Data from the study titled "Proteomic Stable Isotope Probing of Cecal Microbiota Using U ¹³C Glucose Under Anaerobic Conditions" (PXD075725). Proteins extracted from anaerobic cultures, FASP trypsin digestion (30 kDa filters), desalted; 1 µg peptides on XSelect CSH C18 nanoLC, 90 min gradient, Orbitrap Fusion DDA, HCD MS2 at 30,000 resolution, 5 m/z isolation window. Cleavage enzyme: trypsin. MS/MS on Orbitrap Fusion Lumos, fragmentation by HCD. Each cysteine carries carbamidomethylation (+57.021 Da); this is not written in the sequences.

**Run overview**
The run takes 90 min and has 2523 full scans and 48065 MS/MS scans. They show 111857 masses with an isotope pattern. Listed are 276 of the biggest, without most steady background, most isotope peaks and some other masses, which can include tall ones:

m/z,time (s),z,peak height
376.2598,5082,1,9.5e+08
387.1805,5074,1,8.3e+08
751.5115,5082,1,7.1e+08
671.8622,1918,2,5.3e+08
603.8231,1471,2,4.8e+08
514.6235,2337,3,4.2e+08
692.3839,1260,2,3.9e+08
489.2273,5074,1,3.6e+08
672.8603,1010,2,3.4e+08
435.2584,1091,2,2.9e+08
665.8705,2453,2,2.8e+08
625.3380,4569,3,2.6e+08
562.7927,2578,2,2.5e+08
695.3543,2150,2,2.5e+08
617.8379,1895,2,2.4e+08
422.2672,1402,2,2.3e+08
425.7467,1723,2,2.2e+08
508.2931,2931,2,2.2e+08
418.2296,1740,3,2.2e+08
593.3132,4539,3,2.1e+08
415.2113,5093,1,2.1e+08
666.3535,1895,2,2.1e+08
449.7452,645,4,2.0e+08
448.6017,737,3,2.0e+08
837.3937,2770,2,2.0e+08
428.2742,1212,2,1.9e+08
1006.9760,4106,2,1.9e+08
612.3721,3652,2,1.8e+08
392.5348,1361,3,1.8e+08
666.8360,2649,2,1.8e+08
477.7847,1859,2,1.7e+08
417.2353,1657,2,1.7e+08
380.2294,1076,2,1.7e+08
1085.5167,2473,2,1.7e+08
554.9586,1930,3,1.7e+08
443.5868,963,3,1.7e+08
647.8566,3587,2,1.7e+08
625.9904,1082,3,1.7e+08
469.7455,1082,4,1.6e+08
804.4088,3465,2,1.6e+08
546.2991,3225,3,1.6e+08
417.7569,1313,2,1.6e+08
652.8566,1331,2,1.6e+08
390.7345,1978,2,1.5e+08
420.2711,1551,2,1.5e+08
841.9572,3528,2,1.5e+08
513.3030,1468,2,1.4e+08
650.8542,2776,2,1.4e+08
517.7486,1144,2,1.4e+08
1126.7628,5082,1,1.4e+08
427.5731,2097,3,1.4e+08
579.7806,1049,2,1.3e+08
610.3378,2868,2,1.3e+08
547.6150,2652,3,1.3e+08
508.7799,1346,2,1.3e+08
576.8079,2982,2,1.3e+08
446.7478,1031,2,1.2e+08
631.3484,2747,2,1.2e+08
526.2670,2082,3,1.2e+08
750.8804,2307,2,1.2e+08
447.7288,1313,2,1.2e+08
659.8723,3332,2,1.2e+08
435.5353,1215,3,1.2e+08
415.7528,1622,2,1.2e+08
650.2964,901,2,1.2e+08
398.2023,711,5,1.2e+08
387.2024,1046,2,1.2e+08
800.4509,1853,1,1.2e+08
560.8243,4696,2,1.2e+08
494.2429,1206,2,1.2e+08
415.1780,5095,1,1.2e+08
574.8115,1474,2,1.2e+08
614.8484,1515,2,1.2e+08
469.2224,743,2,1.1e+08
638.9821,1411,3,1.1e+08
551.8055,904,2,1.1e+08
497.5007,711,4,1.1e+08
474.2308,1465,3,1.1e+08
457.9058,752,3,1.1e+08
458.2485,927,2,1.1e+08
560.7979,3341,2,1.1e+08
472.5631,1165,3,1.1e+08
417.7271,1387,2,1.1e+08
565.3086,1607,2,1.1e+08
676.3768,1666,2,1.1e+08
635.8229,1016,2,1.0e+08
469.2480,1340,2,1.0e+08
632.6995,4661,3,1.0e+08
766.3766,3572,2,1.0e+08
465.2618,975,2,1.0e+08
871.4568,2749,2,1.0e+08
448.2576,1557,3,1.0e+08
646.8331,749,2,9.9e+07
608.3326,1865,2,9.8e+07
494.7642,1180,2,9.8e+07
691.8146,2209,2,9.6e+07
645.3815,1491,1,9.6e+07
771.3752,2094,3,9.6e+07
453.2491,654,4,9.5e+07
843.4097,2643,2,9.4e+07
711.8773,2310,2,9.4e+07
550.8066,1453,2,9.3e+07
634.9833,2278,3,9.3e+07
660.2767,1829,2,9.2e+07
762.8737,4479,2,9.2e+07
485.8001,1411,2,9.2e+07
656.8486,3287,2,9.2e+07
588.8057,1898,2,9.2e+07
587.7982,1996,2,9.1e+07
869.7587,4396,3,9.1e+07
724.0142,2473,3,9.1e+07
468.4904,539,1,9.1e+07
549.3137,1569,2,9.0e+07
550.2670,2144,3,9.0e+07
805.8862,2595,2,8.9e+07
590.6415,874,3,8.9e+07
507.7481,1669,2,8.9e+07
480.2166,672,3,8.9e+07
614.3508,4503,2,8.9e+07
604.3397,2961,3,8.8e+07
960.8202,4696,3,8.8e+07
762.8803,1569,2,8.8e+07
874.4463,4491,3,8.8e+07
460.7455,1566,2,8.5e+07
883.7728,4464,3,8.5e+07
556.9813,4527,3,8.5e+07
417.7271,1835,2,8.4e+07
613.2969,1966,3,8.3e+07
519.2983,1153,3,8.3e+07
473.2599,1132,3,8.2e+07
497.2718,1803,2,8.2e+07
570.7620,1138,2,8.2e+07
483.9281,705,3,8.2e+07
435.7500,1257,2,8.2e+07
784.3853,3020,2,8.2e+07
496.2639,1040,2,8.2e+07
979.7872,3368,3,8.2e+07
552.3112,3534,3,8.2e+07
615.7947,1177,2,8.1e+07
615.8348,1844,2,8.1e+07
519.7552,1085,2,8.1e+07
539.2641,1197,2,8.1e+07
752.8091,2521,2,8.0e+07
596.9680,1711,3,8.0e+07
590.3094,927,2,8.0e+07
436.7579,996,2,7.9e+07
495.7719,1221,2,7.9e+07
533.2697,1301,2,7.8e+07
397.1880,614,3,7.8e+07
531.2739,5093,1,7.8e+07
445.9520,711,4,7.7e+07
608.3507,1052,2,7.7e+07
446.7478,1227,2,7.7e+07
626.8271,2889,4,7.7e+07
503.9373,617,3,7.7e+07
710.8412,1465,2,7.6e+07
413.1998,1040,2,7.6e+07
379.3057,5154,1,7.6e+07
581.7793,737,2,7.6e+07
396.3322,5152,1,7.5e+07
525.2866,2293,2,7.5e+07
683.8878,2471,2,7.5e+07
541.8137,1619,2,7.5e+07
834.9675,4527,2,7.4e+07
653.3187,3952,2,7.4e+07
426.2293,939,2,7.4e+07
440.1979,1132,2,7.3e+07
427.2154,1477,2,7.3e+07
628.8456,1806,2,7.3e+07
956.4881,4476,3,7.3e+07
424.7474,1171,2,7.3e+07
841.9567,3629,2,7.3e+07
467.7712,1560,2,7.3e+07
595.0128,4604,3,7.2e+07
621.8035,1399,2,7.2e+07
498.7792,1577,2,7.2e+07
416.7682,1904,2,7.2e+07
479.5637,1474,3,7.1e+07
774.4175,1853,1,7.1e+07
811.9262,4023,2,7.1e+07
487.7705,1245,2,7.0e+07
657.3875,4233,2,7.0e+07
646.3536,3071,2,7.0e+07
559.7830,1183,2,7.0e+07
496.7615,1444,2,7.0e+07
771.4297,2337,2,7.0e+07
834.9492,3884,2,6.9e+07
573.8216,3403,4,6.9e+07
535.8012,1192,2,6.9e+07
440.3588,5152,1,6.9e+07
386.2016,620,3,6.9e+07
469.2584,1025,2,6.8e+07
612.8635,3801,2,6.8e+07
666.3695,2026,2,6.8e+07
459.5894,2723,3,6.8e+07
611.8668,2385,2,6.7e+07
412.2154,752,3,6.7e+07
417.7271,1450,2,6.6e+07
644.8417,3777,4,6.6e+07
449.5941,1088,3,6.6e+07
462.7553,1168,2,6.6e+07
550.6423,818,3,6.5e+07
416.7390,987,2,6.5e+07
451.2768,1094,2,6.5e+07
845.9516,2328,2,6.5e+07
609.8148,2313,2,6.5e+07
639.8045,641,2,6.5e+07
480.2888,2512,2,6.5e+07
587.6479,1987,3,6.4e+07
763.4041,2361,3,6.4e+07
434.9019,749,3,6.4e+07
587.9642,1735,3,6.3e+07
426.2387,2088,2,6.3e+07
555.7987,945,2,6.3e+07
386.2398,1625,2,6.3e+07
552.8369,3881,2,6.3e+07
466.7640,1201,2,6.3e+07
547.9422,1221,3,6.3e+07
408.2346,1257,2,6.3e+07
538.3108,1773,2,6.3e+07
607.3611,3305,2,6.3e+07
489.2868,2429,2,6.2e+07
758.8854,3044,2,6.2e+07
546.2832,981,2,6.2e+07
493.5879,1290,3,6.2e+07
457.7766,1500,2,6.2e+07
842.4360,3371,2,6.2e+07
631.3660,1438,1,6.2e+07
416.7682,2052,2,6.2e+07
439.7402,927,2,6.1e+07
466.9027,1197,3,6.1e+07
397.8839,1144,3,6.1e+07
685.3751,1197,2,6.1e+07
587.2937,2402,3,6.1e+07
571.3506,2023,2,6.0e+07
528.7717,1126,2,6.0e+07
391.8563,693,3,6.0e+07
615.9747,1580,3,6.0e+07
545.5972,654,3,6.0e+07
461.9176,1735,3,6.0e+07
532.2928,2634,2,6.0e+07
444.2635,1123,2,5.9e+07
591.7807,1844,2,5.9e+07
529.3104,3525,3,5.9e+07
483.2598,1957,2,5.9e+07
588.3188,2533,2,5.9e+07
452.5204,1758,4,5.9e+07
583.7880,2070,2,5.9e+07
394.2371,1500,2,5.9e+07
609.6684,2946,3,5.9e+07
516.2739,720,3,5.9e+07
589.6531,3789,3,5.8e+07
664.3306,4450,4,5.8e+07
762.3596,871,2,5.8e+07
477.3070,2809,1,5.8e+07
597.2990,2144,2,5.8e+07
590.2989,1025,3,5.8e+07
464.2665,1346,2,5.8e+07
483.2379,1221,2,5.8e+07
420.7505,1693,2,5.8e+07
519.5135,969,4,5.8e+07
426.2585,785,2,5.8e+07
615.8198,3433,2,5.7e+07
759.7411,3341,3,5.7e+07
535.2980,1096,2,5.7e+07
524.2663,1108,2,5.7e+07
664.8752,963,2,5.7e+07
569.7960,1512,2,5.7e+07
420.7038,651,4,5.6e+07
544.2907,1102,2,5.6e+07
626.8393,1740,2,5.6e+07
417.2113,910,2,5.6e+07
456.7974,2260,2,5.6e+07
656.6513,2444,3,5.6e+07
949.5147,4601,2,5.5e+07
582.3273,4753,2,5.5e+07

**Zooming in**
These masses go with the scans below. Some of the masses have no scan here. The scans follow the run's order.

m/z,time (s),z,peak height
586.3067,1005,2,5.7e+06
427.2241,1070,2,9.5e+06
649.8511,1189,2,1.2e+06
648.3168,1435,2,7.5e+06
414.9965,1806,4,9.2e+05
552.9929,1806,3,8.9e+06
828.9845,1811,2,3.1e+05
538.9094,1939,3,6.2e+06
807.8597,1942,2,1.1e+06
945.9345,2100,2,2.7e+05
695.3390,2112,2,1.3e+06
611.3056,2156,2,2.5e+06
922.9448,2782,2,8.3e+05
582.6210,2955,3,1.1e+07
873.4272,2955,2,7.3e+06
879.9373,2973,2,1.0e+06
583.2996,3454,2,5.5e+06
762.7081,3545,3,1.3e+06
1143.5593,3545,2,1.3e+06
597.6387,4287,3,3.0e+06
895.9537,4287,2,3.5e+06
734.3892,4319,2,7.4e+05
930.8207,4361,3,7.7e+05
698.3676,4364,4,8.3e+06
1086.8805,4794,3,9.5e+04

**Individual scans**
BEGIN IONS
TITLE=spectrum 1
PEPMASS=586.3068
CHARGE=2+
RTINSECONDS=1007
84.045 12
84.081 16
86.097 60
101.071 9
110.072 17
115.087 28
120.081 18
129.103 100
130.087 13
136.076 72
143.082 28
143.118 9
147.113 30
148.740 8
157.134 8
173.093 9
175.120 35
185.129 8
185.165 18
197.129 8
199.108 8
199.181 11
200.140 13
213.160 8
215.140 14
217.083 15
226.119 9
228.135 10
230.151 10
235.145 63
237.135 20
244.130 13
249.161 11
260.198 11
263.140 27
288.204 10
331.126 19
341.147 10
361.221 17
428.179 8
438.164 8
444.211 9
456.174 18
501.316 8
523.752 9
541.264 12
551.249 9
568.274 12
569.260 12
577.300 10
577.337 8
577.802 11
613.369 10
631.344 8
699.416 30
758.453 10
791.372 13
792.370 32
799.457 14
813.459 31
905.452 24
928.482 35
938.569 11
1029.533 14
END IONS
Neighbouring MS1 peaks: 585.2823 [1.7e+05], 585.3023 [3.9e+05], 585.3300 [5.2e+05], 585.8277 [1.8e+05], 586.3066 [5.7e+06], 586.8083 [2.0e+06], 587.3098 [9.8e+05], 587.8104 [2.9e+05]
Best hit: AATDNLPQSVR
Match probability: 0.99
Assigned peaks:
86.097 immonium L/I
175.120 y1
928.482 y8
813.459 y7
699.416 y6
115.087 a2
143.082 b2
331.126 int. TDN
456.174 b5-NH3
361.221 y3
1029.533 y9
244.130 b3
568.274 b6-H2O
569.260 b6-NH3
84.045 immonium Q-NH3
577.802 precursor-H2O++ 13C
577.300 precursor-H2O++
341.147 b4-H2O
444.211 int. TDNL
101.071 immonium Q
226.119 b3-H2O

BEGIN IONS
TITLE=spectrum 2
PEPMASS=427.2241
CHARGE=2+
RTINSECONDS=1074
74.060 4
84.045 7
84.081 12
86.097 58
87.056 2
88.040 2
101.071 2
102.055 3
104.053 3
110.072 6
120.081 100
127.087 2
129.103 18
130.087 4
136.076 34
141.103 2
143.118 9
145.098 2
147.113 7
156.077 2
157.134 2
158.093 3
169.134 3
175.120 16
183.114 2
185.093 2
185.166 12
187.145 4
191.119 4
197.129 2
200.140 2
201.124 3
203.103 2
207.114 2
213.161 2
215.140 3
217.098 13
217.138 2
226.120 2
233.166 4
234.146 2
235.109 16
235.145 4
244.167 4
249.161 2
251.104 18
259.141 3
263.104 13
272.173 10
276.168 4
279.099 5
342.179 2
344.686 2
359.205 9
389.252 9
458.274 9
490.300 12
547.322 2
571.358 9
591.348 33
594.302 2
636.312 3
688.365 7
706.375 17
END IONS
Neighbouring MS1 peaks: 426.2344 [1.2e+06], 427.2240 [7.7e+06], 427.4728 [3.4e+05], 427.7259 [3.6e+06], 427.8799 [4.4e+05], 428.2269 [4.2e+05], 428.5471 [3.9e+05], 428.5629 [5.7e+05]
Best hit: FDTTLTR
Match probability: 0.99
Assigned peaks:
120.081 immonium F
86.097 immonium L/I
591.348 y5
706.375 y6
175.120 y1
235.109 a2
263.104 b2
490.300 y4
389.252 y3
688.365 y6-H2O
187.145 int. TL-CO
276.168 y2
74.060 immonium T
215.140 int. TL
259.141 y2-NH3
158.093 y1-NH3
185.093 int. TT-H2O
197.129 int. TL-H2O
88.040 immonium D
344.686 y6-H2O++
203.103 int. TT

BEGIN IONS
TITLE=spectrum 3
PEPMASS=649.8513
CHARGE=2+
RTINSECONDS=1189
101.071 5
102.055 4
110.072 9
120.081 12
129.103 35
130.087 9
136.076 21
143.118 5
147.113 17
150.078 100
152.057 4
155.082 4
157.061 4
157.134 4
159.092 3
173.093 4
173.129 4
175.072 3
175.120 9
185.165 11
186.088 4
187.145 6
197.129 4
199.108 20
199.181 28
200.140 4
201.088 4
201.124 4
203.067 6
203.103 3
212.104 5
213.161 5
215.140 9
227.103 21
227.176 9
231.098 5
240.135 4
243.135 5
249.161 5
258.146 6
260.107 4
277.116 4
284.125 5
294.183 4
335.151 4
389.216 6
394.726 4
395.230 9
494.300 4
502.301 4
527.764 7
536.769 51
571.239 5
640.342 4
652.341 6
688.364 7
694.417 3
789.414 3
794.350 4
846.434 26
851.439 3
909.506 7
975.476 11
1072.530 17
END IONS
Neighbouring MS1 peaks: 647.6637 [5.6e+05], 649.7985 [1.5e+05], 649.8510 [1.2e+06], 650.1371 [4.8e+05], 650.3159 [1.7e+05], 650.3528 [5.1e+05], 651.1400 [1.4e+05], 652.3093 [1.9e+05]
Best hit: ILPEGTGEINQK
Match probability: 0.99
Assigned peaks:
536.769 y10++
129.103 y1-H2O
199.181 a2
846.434 y8
1072.530 y10
147.113 y1
975.476 y9
227.176 b2
130.087 y1-NH3
688.364 y6
527.764 y10-H2O++
389.216 y3
258.146 y2-NH3
571.239 int. PEGTGE
101.071 immonium Q
284.125 int. PEG
502.301 y4
102.055 immonium E
789.414 y7

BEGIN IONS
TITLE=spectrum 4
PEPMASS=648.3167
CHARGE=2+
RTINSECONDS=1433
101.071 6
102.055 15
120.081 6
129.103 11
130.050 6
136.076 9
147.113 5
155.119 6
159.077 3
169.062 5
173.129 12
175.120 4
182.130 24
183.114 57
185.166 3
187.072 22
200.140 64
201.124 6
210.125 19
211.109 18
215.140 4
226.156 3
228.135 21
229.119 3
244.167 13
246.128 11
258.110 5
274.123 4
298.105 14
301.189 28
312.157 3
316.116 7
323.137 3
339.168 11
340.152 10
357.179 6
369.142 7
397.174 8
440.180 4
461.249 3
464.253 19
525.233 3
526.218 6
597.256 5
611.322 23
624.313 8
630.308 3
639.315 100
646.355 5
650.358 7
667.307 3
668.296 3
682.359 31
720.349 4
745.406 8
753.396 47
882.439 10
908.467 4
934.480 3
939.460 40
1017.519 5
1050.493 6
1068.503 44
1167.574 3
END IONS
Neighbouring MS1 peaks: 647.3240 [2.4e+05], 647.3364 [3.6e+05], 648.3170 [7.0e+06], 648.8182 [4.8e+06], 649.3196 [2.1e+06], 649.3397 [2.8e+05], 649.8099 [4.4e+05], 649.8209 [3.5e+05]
Best hit: QVEGEAAFYGPK
Match probability: 0.99
Assigned peaks:
639.315 precursor-H2O++
200.140 a2
753.396 y7
1068.503 y10
939.460 y9
682.359 y6
301.189 y3
611.322 y5
187.072 int. EG
228.135 b2
210.125 b2-H2O
464.253 y4
211.109 b2-NH3
102.055 immonium E
298.105 int. EGE-H2O
244.167 y2
129.103 y1-H2O
339.168 b3-H2O
882.439 y8
340.152 b3-NH3
136.076 immonium Y
397.174 b4-NH3
316.116 int. EGE
201.124 int. VE-CO
120.081 immonium F
1050.493 y10-H2O
526.218 b5-NH3
101.071 a1
357.179 b3
147.113 y1
169.062 int. EG-H2O
258.110 int. GEA
597.256 b6-NH3
525.233 b5-H2O
159.077 int. EG-CO
667.307 b7-H2O
1167.574 y11
229.119 int. VE
226.156 y2-H2O
668.296 b7-NH3

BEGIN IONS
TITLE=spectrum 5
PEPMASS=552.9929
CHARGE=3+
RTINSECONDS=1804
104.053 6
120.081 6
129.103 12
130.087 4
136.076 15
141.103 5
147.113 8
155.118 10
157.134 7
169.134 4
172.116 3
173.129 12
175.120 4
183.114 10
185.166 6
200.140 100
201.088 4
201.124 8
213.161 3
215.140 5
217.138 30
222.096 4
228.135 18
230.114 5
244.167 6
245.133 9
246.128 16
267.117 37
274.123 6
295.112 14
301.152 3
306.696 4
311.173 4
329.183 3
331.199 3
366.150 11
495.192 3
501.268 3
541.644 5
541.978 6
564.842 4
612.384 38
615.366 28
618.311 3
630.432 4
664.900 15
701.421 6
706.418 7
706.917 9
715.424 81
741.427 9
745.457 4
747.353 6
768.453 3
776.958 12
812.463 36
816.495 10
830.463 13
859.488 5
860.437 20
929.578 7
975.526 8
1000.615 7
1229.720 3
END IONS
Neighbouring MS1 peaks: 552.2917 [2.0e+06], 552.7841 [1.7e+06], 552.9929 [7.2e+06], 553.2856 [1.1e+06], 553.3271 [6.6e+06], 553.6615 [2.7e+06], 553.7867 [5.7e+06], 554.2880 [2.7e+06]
Best hit: NITVTQAIADKINKK
Match probability: 0.99
Assigned peaks:
200.140 a2
715.424 y13++
615.366 y11++
228.135 b2
664.900 y12++
129.103 y1-H2O
173.129 int. TV-CO
816.495 y7
183.114 int. TV-H2O
706.917 y13-NH3++
147.113 y1
201.124 int. TV
929.578 y8
706.418 y13-H2O++
1000.615 y9
215.140 int. IT
230.114 int. TQ
630.432 y5
311.173 b3-H2O
130.087 y1-NH3
564.842 y10++
745.457 y6
1229.720 y11
329.183 b3
301.152 int. TQA

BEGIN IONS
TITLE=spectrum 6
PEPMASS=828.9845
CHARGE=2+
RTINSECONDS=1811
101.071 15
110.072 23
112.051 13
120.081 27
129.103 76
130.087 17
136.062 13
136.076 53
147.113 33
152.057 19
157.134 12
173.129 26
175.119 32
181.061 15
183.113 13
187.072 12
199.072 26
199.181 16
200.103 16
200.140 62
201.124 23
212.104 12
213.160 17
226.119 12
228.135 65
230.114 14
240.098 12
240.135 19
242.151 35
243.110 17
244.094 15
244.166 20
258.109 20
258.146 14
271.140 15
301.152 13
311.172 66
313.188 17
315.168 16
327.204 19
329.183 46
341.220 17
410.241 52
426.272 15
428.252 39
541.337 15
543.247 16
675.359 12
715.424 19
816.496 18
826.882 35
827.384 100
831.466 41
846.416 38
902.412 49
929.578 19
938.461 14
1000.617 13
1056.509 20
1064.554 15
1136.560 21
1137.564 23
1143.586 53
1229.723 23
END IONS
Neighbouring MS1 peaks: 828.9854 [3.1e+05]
The same neutral mass as scan 5, at another charge and at about the same time. Shared peaks include that scan's b2, b3, y1, y7, y8, y9, y11 and y13++.
Best hit: NITVTQAIADKINKK
Match probability: 0.99
Assigned peaks:
129.103 y1-H2O
311.172 b3-H2O
228.135 b2
200.140 a2
410.241 b4-H2O
329.183 b3
428.252 b4
147.113 y1
1229.723 y11
929.578 y8
715.424 y13++
816.496 y7
313.188 int. QAI
130.087 y1-NH3
315.168 int. ADK
101.071 immonium Q
1000.617 y9
301.152 int. TQA

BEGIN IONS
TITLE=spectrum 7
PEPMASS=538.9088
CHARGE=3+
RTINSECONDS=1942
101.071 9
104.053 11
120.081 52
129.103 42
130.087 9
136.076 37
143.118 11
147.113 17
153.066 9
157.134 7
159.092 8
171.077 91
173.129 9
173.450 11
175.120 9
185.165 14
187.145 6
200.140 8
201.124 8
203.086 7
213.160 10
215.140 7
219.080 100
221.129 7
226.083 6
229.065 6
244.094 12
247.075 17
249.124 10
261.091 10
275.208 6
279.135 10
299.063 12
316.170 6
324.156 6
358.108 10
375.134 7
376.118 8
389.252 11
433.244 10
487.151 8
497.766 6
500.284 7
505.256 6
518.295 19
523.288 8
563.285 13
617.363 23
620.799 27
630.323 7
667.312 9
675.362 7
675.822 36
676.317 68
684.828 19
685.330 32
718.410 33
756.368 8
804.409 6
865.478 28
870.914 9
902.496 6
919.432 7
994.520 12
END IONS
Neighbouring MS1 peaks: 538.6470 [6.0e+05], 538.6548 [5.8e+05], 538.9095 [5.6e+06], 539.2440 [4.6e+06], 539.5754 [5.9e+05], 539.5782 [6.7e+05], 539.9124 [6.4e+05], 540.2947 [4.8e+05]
Best hit: DMQDMEFTVENKK
Match probability: 0.99
Assigned peaks:
219.080 a2
676.317 y11-NH3++
120.081 immonium F
129.103 y1-H2O
675.822 y11-H2O++
718.410 y6
685.330 y11++ 13C
865.478 y7
620.799 y10++
617.363 y5
518.295 y4
684.828 y11++
147.113 y1
247.075 b2
563.285 y9++
244.094 int. QD
994.520 y8
389.252 y3
104.053 immonium M
249.124 int. FT
358.108 b3-NH3
433.244 y7++
261.091 int. ME
101.071 immonium Q
130.087 y1-NH3
173.129 int. TV-CO
201.124 int. TV
376.118 int. DME
375.134 b3
500.284 y4-H2O
221.129 int. FT-CO
275.208 y2
497.766 y8++
229.065 b2-H2O

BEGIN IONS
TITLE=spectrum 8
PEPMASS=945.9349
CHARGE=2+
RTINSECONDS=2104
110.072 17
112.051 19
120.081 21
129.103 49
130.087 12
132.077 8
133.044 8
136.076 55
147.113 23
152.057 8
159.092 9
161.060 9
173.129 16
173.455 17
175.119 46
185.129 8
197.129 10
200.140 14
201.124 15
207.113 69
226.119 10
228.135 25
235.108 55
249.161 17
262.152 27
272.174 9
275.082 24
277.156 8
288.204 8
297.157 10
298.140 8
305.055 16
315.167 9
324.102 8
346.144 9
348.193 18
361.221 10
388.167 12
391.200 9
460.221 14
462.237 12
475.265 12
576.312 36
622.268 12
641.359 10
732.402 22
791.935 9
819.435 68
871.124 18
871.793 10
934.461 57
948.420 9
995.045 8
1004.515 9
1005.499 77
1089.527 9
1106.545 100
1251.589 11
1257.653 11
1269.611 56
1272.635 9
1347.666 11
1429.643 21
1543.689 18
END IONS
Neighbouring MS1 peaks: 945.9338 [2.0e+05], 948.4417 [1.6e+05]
Best hit: AYINCYTADSGVTNVSR
Match probability: 0.99
Assigned peaks:
1106.545 y11
1005.499 y10
207.113 a2
819.435 y8
934.461 y9
1269.611 y12
136.076 immonium Y
235.108 b2
175.119 y1
576.312 y5
262.152 y2
228.135 int. IN
275.082 int. NC
732.402 y7
1429.643 y13
1543.689 y14
348.193 b3
249.161 int. YI-CO
173.129 int. VT-CO
201.124 int. VT
200.140 int. IN-CO
622.268 b5
462.237 b4
388.167 int. INC
475.265 y4
1251.589 y12-H2O
361.221 y3
297.157 int. VTN-H2O
391.200 int. YIN
315.167 int. VTN
1089.527 y11-NH3
133.044 immonium C(cam)
324.102 int. CY
277.156 int. YI

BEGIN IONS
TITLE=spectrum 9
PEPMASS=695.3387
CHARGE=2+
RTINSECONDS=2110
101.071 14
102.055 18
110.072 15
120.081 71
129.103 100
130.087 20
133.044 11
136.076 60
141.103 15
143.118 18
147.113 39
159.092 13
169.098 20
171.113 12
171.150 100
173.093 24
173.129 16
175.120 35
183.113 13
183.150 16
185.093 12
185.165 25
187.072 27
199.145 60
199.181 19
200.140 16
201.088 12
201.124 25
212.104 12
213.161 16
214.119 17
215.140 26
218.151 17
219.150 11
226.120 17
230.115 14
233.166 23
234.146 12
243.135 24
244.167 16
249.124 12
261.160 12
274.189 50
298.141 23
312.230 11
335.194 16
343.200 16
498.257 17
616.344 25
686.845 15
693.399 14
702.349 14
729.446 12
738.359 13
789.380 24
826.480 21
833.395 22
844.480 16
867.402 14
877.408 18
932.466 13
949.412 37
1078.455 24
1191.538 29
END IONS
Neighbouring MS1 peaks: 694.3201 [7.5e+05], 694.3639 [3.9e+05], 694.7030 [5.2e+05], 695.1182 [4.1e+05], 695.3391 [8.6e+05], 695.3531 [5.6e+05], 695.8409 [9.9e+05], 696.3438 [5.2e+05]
Best hit: VVLECSGFYTSK
Match probability: 0.99
Assigned peaks:
129.103 y1-H2O
171.150 a2
120.081 immonium F
136.076 immonium Y
199.145 b2
147.113 y1
949.412 y8
1191.538 y10
1078.455 y9
789.380 y7
130.087 y1-NH3
102.055 immonium E
498.257 y4
335.194 y3
702.349 y6
234.146 y2
312.230 b3
133.044 immonium C(cam)

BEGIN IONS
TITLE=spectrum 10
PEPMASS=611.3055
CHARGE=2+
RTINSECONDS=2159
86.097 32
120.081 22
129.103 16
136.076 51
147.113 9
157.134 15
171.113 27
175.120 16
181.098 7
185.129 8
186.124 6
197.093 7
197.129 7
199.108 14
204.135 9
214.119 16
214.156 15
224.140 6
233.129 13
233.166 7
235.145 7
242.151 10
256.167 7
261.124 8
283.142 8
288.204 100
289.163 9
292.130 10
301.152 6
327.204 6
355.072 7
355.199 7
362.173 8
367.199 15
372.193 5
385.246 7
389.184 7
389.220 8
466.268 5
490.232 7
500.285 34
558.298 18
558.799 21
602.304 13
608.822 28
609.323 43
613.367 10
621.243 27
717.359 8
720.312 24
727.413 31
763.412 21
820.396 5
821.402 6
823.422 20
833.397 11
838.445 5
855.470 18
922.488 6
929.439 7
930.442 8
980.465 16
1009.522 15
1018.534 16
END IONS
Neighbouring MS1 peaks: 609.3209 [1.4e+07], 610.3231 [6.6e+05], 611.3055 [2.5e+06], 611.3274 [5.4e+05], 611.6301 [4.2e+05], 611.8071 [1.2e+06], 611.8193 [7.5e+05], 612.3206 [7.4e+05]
Best hit: QLFIVGCDNR
Match probability: 0.99
Assigned peaks:
86.097 immonium L/I
621.243 y5
720.312 y6
120.081 immonium F
175.120 y1
980.465 y8
214.156 a2
602.304 precursor-H2O++
833.397 y7
242.151 b2
289.163 y2
389.220 b3
224.140 b2-H2O
372.193 b3-NH3

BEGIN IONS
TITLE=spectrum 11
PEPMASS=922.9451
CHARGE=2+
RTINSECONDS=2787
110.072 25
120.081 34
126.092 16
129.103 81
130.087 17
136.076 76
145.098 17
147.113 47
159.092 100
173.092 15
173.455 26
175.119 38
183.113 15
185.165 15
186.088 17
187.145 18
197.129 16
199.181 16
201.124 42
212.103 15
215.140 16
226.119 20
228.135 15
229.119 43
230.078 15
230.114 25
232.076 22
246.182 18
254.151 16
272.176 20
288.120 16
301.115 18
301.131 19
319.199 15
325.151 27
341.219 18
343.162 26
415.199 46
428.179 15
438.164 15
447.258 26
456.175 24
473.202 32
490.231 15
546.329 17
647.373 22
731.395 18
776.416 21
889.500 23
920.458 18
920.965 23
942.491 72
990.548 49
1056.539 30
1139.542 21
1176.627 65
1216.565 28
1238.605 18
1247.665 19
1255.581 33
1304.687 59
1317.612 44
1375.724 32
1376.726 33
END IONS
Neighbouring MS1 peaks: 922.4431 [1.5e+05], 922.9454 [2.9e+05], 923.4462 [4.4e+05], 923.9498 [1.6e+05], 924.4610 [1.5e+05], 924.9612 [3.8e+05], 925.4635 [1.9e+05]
Best hit: VEWLTCNPNGEAEVVK
Match probability: 0.99
Assigned peaks:
159.092 immonium W
129.103 y1-H2O
942.491 y9
147.113 y1
415.199 b3
1317.612 y12
229.119 b2
201.124 a2
1056.539 y10
1216.565 y11
301.115 int. NGE
731.395 y7
246.182 y2
130.087 y1-NH3

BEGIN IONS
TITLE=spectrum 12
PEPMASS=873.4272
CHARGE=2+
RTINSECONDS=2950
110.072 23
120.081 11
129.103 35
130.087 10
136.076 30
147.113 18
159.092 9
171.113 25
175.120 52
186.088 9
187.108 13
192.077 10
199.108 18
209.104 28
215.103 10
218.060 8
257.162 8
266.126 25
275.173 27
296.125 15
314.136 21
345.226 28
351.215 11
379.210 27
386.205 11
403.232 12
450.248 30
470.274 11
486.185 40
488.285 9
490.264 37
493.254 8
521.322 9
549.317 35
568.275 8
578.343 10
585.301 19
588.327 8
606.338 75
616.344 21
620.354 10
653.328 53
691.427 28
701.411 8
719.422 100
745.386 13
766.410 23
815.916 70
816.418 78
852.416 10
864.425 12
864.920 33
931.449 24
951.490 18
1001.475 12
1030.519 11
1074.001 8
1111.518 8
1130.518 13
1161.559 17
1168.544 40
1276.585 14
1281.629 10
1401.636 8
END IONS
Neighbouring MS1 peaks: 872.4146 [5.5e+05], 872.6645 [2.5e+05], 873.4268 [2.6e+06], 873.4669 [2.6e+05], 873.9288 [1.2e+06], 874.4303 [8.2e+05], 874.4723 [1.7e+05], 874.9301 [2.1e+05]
Best hit: DVVRDMVGEEAAEAVR
Match probability: 0.99
Assigned peaks:
816.418 y15++ 13C
815.916 y15++
175.120 y1
864.920 precursor-NH3++
345.226 y3
931.449 y9
616.344 y6
585.301 b5
1161.559 y11
1276.585 y12
745.386 y7
187.108 a2
1130.518 b10
864.425 precursor-H2O++
1001.475 b9
470.274 b4
1030.519 y10
215.103 b2
568.275 b5-NH3
1401.636 b13
257.162 y2-NH3

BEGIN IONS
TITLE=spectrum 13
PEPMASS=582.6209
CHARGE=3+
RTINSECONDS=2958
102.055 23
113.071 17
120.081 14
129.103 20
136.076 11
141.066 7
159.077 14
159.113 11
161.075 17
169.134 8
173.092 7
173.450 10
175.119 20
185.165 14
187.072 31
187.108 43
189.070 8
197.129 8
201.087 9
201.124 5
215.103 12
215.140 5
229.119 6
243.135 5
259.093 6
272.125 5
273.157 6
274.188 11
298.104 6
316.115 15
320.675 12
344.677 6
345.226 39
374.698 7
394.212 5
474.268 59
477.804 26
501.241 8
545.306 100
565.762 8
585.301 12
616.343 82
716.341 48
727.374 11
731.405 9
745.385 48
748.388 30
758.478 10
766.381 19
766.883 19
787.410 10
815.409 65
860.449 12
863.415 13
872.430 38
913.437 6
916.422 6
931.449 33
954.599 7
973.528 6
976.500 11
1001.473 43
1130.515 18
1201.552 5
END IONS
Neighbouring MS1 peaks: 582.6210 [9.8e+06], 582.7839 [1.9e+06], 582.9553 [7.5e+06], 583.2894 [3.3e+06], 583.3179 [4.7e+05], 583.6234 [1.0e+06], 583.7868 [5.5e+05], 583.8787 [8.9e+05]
Same neutral mass as scan 12, in a different charge state and at about the same time. Shared peaks include that scan's b5, b9, b10, y1, y3, y6, y7 and y9.
Best hit: DVVRDMVGEEAAEAVR
Match probability: 0.99
Assigned peaks:
545.306 y5
616.343 y6
815.409 b7
474.268 y4
716.341 b6
745.385 y7
187.108 a2
1001.473 b9
345.226 y3
872.430 b8
931.449 y9
187.072 int. GE
102.055 immonium E
175.119 y1
766.883 y14++ 13C
766.381 y14++
1130.515 b10
316.115 int. GEE
159.077 int. GE-CO
215.103 b2
585.301 b5
274.188 y2
727.374 y7-H2O
787.410 a7
201.087 int. EA
501.241 b9++
565.762 b10++
173.092 int. EA-CO
259.093 int. EE
913.437 y9-H2O
273.157 y5++
298.104 int. GEE-H2O
1201.552 b11
272.125 int. EAA

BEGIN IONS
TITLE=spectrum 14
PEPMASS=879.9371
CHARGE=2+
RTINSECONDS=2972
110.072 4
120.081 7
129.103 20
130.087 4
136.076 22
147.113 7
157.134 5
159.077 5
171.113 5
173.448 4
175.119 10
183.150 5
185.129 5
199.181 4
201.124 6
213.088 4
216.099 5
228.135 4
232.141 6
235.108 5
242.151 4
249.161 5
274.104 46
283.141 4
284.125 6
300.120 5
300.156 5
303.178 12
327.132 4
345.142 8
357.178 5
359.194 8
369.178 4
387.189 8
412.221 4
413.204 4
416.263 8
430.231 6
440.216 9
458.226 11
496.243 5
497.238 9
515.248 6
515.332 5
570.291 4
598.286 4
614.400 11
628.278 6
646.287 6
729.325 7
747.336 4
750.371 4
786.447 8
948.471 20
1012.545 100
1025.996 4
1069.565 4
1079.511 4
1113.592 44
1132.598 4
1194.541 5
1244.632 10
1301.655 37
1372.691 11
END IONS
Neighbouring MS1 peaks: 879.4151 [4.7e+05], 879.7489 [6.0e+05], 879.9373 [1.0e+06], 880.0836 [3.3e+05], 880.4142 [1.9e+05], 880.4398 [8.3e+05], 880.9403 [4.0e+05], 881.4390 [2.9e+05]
Best hit: TGDLAGMTPEGDVVIAGR
Match probability: 0.99
Assigned peaks:
1012.545 y10
274.104 b3
1113.592 y11
1301.655 y13
303.178 y3
1372.691 y14
614.400 y6
458.226 b5
1244.632 y12
175.119 y1
440.216 b5-H2O
497.238 b6-H2O
416.263 y4
359.194 a4
786.447 y8
387.189 b4
729.325 b8-H2O
628.278 b7-H2O
232.141 y2
284.125 int. PEG
646.287 b7
515.248 b6
430.231 a5
157.134 int. LA-CO
185.129 int. LA
159.077 b2
515.332 y5
357.178 int. GDLA
300.156 int. DLA
747.336 b8
242.151 int. LAG
369.178 b4-H2O

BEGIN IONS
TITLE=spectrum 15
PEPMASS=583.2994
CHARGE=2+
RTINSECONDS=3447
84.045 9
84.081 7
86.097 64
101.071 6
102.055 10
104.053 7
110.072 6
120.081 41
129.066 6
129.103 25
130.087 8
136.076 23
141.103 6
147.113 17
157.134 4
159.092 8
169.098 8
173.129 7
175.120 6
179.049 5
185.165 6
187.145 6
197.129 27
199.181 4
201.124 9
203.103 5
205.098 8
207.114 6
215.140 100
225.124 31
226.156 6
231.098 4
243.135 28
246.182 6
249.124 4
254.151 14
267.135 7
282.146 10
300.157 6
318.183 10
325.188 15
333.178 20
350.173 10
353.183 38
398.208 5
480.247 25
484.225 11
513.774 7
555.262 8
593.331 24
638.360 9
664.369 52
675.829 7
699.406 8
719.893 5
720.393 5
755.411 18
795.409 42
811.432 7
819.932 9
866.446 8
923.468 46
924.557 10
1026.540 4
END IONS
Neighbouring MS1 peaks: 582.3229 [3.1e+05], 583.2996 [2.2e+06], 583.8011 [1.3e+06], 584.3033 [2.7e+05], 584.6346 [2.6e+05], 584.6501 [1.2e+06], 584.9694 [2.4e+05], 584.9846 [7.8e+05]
Best hit: ELGAMALFGEK
Match probability: 0.99
Assigned peaks:
215.140 a2
86.097 immonium L/I
664.369 y6
923.468 y9
795.409 y7
120.081 immonium F
353.183 b4-H2O
225.124 b2-H2O
243.135 b2
129.103 y1-H2O
480.247 y4
593.331 y5
333.178 y3
147.113 y1
484.225 b5-H2O
318.183 int. LFG
282.146 b3-H2O
102.055 a1
84.045 immonium E-H2O
130.087 y1-NH3
866.446 y8
555.262 b6-H2O
205.098 int. FG
104.053 immonium M
84.081 immonium K-NH3
129.066 int. GA
300.157 b3
101.071 int. GA-CO
398.208 y7++

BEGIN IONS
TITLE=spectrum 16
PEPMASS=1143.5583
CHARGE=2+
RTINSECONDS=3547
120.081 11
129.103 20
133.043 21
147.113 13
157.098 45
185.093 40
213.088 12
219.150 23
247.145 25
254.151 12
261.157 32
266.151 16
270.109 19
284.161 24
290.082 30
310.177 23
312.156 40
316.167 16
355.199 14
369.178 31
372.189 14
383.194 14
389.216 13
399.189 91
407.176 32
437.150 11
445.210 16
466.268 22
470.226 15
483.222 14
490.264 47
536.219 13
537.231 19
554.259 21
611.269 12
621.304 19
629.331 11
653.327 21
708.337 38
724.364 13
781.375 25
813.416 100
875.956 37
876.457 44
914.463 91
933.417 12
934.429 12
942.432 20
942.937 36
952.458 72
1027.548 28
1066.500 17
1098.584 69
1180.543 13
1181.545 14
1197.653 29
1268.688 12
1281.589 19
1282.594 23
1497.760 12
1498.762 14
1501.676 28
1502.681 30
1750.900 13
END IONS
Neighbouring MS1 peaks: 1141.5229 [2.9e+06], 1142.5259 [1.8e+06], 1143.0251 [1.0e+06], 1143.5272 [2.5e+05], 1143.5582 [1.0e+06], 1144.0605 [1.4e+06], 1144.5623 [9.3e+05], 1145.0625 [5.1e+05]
Best hit: VFCEPGVDNAVAITPSYGVYK
Match probability: 0.99
Assigned peaks:
813.416 y7
914.463 y8
1098.584 y10
876.457 y17++ 13C
875.956 y17++
407.176 b3
369.178 int. PGVD
1197.653 y11
1027.548 y9
247.145 b2
310.177 y2
219.150 a2
466.268 y4
554.259 int. PGVDNA
133.043 immonium C(cam)
129.103 y1-H2O
483.222 int. YGVY
383.194 int. EPGV
1498.762 y14 13C
147.113 y1
1750.900 y17
536.219 b4
1497.760 y14
1268.688 y12
254.151 int. PGV
437.150 int. FCE
120.081 immonium F
629.331 y5

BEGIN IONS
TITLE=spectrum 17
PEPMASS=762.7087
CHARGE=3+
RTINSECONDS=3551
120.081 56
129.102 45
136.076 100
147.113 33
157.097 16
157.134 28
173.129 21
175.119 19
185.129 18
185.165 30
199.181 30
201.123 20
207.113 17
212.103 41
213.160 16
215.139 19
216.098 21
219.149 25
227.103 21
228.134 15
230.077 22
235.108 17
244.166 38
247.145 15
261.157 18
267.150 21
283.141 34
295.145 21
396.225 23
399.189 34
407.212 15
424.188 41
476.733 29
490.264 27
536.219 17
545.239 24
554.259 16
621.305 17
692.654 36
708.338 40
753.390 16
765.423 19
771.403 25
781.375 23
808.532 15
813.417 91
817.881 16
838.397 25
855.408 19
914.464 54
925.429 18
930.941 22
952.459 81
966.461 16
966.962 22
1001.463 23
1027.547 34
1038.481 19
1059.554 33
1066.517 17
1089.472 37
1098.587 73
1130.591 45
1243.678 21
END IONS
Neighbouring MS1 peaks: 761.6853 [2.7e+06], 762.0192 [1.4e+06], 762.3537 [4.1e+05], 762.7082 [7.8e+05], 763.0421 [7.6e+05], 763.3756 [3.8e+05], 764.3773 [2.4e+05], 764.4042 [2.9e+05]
Same neutral mass as scan 16, in a different charge state and at about the same time. Recurring here: that scan's b2, b4, y1, y7, y8, y9 and y10.
Best hit: VFCEPGVDNAVAITPSYGVYK
Match probability: 0.90
Assigned peaks:
136.076 immonium Y
813.417 y7
1098.587 y10
120.081 immonium F
914.464 y8
129.102 y1-H2O
1089.472 b10
1027.547 y9
147.113 y1
219.149 a2
536.219 b4
554.259 int. PGVDNA
247.145 b2
407.212 y7++
Looks chimeric with: SPVDPDGLGYTNNPFSMTQNK (3+), giving y2 261.157, b4 399.189, y4 490.264, y5 621.305, y6 708.338, b8 781.375, b9 838.397, y7 855.408, y8 952.459, b10 1001.463

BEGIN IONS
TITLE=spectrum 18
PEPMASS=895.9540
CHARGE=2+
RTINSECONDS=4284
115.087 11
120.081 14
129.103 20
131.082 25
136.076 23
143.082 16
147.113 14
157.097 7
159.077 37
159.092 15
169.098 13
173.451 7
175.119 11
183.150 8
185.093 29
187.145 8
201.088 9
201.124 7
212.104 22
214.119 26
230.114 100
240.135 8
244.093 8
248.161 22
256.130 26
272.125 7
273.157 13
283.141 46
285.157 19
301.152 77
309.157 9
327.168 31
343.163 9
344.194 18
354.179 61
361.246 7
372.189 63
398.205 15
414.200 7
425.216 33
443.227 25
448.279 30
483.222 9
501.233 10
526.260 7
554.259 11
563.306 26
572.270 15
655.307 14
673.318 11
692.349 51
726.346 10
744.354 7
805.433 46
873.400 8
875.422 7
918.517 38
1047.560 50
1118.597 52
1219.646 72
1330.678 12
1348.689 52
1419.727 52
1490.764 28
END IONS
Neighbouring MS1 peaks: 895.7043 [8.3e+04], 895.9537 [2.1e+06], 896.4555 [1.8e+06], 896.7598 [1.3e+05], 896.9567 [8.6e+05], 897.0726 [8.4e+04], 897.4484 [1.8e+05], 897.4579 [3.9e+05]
Best hit: SAAAAAETAELIEDSITK
Match probability: 0.99
Assigned peaks:
230.114 b3
301.152 b4
1219.646 y11
372.189 b5
354.179 b5-H2O
1348.689 y12
1118.597 y10
1419.727 y13
692.349 y6
1047.560 y9
283.141 b4-H2O
805.433 y7
918.517 y8
159.077 b2
425.216 b6-H2O
448.279 y4
1490.764 y14
563.306 y5
214.119 int. AAA
131.082 a2
443.227 b6
248.161 y2
212.104 b3-H2O
129.103 y1-H2O
285.157 int. AAAA
344.194 a5
143.082 int. AA
572.270 b7
147.113 y1
655.307 b8-H2O
273.157 a4
1330.678 y12-H2O
115.087 int. AA-CO
673.318 b8
554.259 b7-H2O
726.346 b9-H2O
343.163 int. AAAE
201.088 int. AE
873.400 b10
201.124 int. SI
272.125 int. AAE
361.246 y3
744.354 b9

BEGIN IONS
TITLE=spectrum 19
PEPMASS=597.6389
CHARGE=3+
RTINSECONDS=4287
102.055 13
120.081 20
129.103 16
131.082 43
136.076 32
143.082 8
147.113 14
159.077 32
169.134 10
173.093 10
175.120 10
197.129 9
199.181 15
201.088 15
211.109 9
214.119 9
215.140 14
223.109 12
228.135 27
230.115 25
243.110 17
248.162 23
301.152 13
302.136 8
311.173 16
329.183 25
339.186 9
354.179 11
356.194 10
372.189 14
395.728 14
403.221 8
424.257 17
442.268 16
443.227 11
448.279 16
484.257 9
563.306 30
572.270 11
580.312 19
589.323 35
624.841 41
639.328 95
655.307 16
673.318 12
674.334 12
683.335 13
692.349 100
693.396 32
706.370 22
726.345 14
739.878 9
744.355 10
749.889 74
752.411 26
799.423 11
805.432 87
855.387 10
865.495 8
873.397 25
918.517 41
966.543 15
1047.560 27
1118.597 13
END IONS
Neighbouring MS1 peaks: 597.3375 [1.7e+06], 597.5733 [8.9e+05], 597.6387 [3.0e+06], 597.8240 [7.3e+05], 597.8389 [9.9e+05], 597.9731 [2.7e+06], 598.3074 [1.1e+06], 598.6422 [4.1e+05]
The same neutral mass as scan 18, in a different charge state and at about the same time. Recurring here: scan 18's y2, y4, y5, y6, y7, y8, y9 and y10.
Best hit: SAAAAAETAELIEDSITK
Match probability: 0.99
Assigned peaks:
692.349 y6
805.432 y7
131.082 a2
918.517 y8
159.077 b2
563.306 y5
1047.560 y9
230.115 b3
873.397 b10
248.162 y2
655.307 b8-H2O
448.279 y4
129.103 y1-H2O
201.088 int. AE
147.113 y1
215.140 int. IT
726.345 b9-H2O
372.189 b5
102.055 immonium E
301.152 b4
1118.597 y10
674.334 y6-H2O
673.318 b8
443.227 b6
572.270 b7
354.179 b5-H2O
744.355 b9
173.093 int. TA
855.387 b10-H2O
197.129 int. IT-H2O
214.119 int. AAA
143.082 int. AA
302.136 int. AET
403.221 y7++

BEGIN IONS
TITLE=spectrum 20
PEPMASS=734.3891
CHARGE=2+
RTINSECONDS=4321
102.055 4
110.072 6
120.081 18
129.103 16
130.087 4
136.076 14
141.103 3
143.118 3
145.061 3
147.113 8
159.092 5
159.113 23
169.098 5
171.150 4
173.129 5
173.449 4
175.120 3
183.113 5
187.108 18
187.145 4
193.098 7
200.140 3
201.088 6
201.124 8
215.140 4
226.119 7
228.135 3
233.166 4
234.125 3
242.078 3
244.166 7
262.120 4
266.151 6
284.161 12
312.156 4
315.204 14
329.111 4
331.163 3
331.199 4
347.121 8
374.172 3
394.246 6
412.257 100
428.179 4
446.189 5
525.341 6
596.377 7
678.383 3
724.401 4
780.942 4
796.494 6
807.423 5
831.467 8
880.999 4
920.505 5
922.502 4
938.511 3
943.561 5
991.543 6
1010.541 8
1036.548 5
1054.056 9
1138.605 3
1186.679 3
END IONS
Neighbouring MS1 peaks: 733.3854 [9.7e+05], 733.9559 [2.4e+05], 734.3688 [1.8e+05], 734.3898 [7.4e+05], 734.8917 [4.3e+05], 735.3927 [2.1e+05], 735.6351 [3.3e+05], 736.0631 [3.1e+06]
Best hit: LSEFALETVFSPK
Match probability: 0.99
Assigned peaks:
120.081 immonium F
129.103 y1-H2O
147.113 y1
201.124 b2
244.166 y2
991.543 y9
173.129 a2
807.423 y7
920.505 y8
183.113 b2-H2O
102.055 immonium E
130.087 y1-NH3
312.156 b3-H2O
331.199 y3
678.383 y6
1138.605 y10

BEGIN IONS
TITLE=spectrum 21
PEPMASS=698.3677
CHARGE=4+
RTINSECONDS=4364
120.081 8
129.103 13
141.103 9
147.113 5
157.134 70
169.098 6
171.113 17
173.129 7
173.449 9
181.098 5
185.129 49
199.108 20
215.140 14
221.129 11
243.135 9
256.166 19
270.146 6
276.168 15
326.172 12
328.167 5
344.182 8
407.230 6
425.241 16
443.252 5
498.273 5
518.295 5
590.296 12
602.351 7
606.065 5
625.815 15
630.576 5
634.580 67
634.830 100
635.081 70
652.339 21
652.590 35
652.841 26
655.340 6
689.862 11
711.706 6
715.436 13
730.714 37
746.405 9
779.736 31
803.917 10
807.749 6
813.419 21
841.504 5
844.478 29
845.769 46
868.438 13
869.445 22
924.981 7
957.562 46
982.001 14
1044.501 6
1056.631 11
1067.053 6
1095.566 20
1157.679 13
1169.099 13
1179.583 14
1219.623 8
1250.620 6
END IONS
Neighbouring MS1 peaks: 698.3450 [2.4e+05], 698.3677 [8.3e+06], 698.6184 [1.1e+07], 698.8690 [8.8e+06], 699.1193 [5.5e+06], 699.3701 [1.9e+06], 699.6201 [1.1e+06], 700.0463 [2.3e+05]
Best hit: AIAPTFGGINLEDIKAPECFKIETR
Match probability: 0.99
Assigned peaks:
634.830 y22++++ 13C
635.081 y22++++ 13C2
157.134 a2
634.580 y22++++
185.129 b2
845.769 y22+++
730.714 y19+++
652.590 y23++++ 13C
779.736 y20+++
652.841 y23++++ 13C2
869.445 y23+++
652.339 y23++++
813.419 y21+++
199.108 int. PT
1095.566 y19++
256.166 b3
171.113 int. GI
276.168 y2
625.815 y10++
215.140 int. LE-CO
1179.583 y9
982.001 y16++
868.438 y14++
1169.099 y20++
326.172 int. IET-H2O
590.296 y9++
689.862 y11++
803.917 y13++
746.405 y12++
141.103 int. AP-CO
243.135 int. LE
344.182 int. IET
120.081 immonium F
1219.623 y21++
924.981 y15++
270.146 int. APT
169.098 int. AP
1250.620 y10
711.706 y18+++
1067.053 y18++
181.098 int. PT-H2O
518.295 y4

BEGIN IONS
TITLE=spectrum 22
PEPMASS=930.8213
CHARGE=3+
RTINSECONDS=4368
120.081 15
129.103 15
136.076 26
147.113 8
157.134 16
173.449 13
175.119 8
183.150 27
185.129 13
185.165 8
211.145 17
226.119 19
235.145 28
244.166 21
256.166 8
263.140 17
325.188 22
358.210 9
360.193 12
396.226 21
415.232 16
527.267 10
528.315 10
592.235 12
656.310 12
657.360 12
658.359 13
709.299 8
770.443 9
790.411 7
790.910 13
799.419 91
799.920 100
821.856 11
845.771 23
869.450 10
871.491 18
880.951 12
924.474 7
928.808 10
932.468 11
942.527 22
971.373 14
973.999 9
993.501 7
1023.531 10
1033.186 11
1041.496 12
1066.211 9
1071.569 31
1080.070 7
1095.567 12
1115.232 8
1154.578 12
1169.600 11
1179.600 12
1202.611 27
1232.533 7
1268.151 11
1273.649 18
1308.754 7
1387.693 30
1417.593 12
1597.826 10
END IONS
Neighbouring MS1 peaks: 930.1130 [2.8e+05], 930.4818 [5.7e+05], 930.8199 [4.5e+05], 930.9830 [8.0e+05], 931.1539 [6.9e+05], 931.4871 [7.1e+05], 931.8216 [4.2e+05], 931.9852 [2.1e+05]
Same neutral mass as scan 21, at another charge and at about the same time. Shared peaks include that scan's b2, b3, y19++, y22+++ and y23+++.
Best hit: AIAPTFGGINLEDIKAPECFKIETR
Match probability: 0.90
Assigned peaks:
845.771 y22+++
157.134 a2
120.081 immonium F
185.129 b2
658.359 b7
1095.567 y19++
1268.151 y22++
869.450 y23+++
256.166 b3
175.119 y1
Looks chimeric with: VYPINAMEATLEIGNPK (2+), giving y1 147.113, y2 244.166, b2 263.140, y3 358.210, b3 360.193, y4 415.232, y5 528.315, y6 657.360, y7 770.443, y8 871.491, y9 942.527, y10 1071.569, y11 1202.611, y12 1273.649, y13 1387.693, y15 1597.826

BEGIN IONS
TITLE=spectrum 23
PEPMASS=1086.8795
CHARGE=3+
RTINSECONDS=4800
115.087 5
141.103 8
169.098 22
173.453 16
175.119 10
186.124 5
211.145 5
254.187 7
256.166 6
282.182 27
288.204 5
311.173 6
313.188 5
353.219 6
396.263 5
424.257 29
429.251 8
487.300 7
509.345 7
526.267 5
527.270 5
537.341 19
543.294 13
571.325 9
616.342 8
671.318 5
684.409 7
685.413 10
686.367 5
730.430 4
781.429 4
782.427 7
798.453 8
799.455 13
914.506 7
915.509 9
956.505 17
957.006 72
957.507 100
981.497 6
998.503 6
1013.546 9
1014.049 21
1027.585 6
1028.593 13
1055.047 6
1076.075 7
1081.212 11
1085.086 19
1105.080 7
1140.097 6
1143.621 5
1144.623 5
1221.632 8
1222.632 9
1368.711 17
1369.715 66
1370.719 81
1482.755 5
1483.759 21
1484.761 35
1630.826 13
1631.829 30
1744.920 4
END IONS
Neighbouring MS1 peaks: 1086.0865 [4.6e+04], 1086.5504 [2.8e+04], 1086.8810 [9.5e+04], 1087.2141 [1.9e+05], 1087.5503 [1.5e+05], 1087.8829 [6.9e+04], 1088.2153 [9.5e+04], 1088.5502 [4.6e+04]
Best hit: QALNNFEYAVLSASADVSNALVSYNKNVEK
Match probability: 0.60
Assigned peaks:
1081.212 precursor-NH3+++
1221.632 y23++
1140.097 y22++
1055.047 y20++
981.497 y8
998.503 y19++
671.318 b6-NH3
313.188 b3

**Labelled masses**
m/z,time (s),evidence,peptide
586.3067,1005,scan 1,AATDNLPQSVR
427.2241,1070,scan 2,FDTTLTR
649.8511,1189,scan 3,ILPEGTGEINQK
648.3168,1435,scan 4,QVEGEAAFYGPK
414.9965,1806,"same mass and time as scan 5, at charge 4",NITVTQAIADKINKK
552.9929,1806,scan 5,NITVTQAIADKINKK
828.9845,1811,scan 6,NITVTQAIADKINKK
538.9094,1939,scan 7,DMQDMEFTVENKK
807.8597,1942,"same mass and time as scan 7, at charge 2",DMQDMEFTVENKK
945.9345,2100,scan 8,AYINCYTADSGVTNVSR
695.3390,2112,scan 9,VVLECSGFYTSK
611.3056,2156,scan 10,QLFIVGCDNR
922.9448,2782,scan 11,VEWLTCNPNGEAEVVK
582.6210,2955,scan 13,DVVRDMVGEEAAEAVR
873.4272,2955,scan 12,DVVRDMVGEEAAEAVR
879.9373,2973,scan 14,TGDLAGMTPEGDVVIAGR
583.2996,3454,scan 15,ELGAMALFGEK
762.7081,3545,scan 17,VFCEPGVDNAVAITPSYGVYK
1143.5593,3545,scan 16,VFCEPGVDNAVAITPSYGVYK
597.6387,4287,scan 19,SAAAAAETAELIEDSITK
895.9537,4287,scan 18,SAAAAAETAELIEDSITK
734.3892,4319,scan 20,LSEFALETVFSPK
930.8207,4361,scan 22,AIAPTFGGINLEDIKAPECFKIETR
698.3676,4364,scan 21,AIAPTFGGINLEDIKAPECFKIETR
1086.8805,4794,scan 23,QALNNFEYAVLSASADVSNALVSYNKNVEK (uncertain)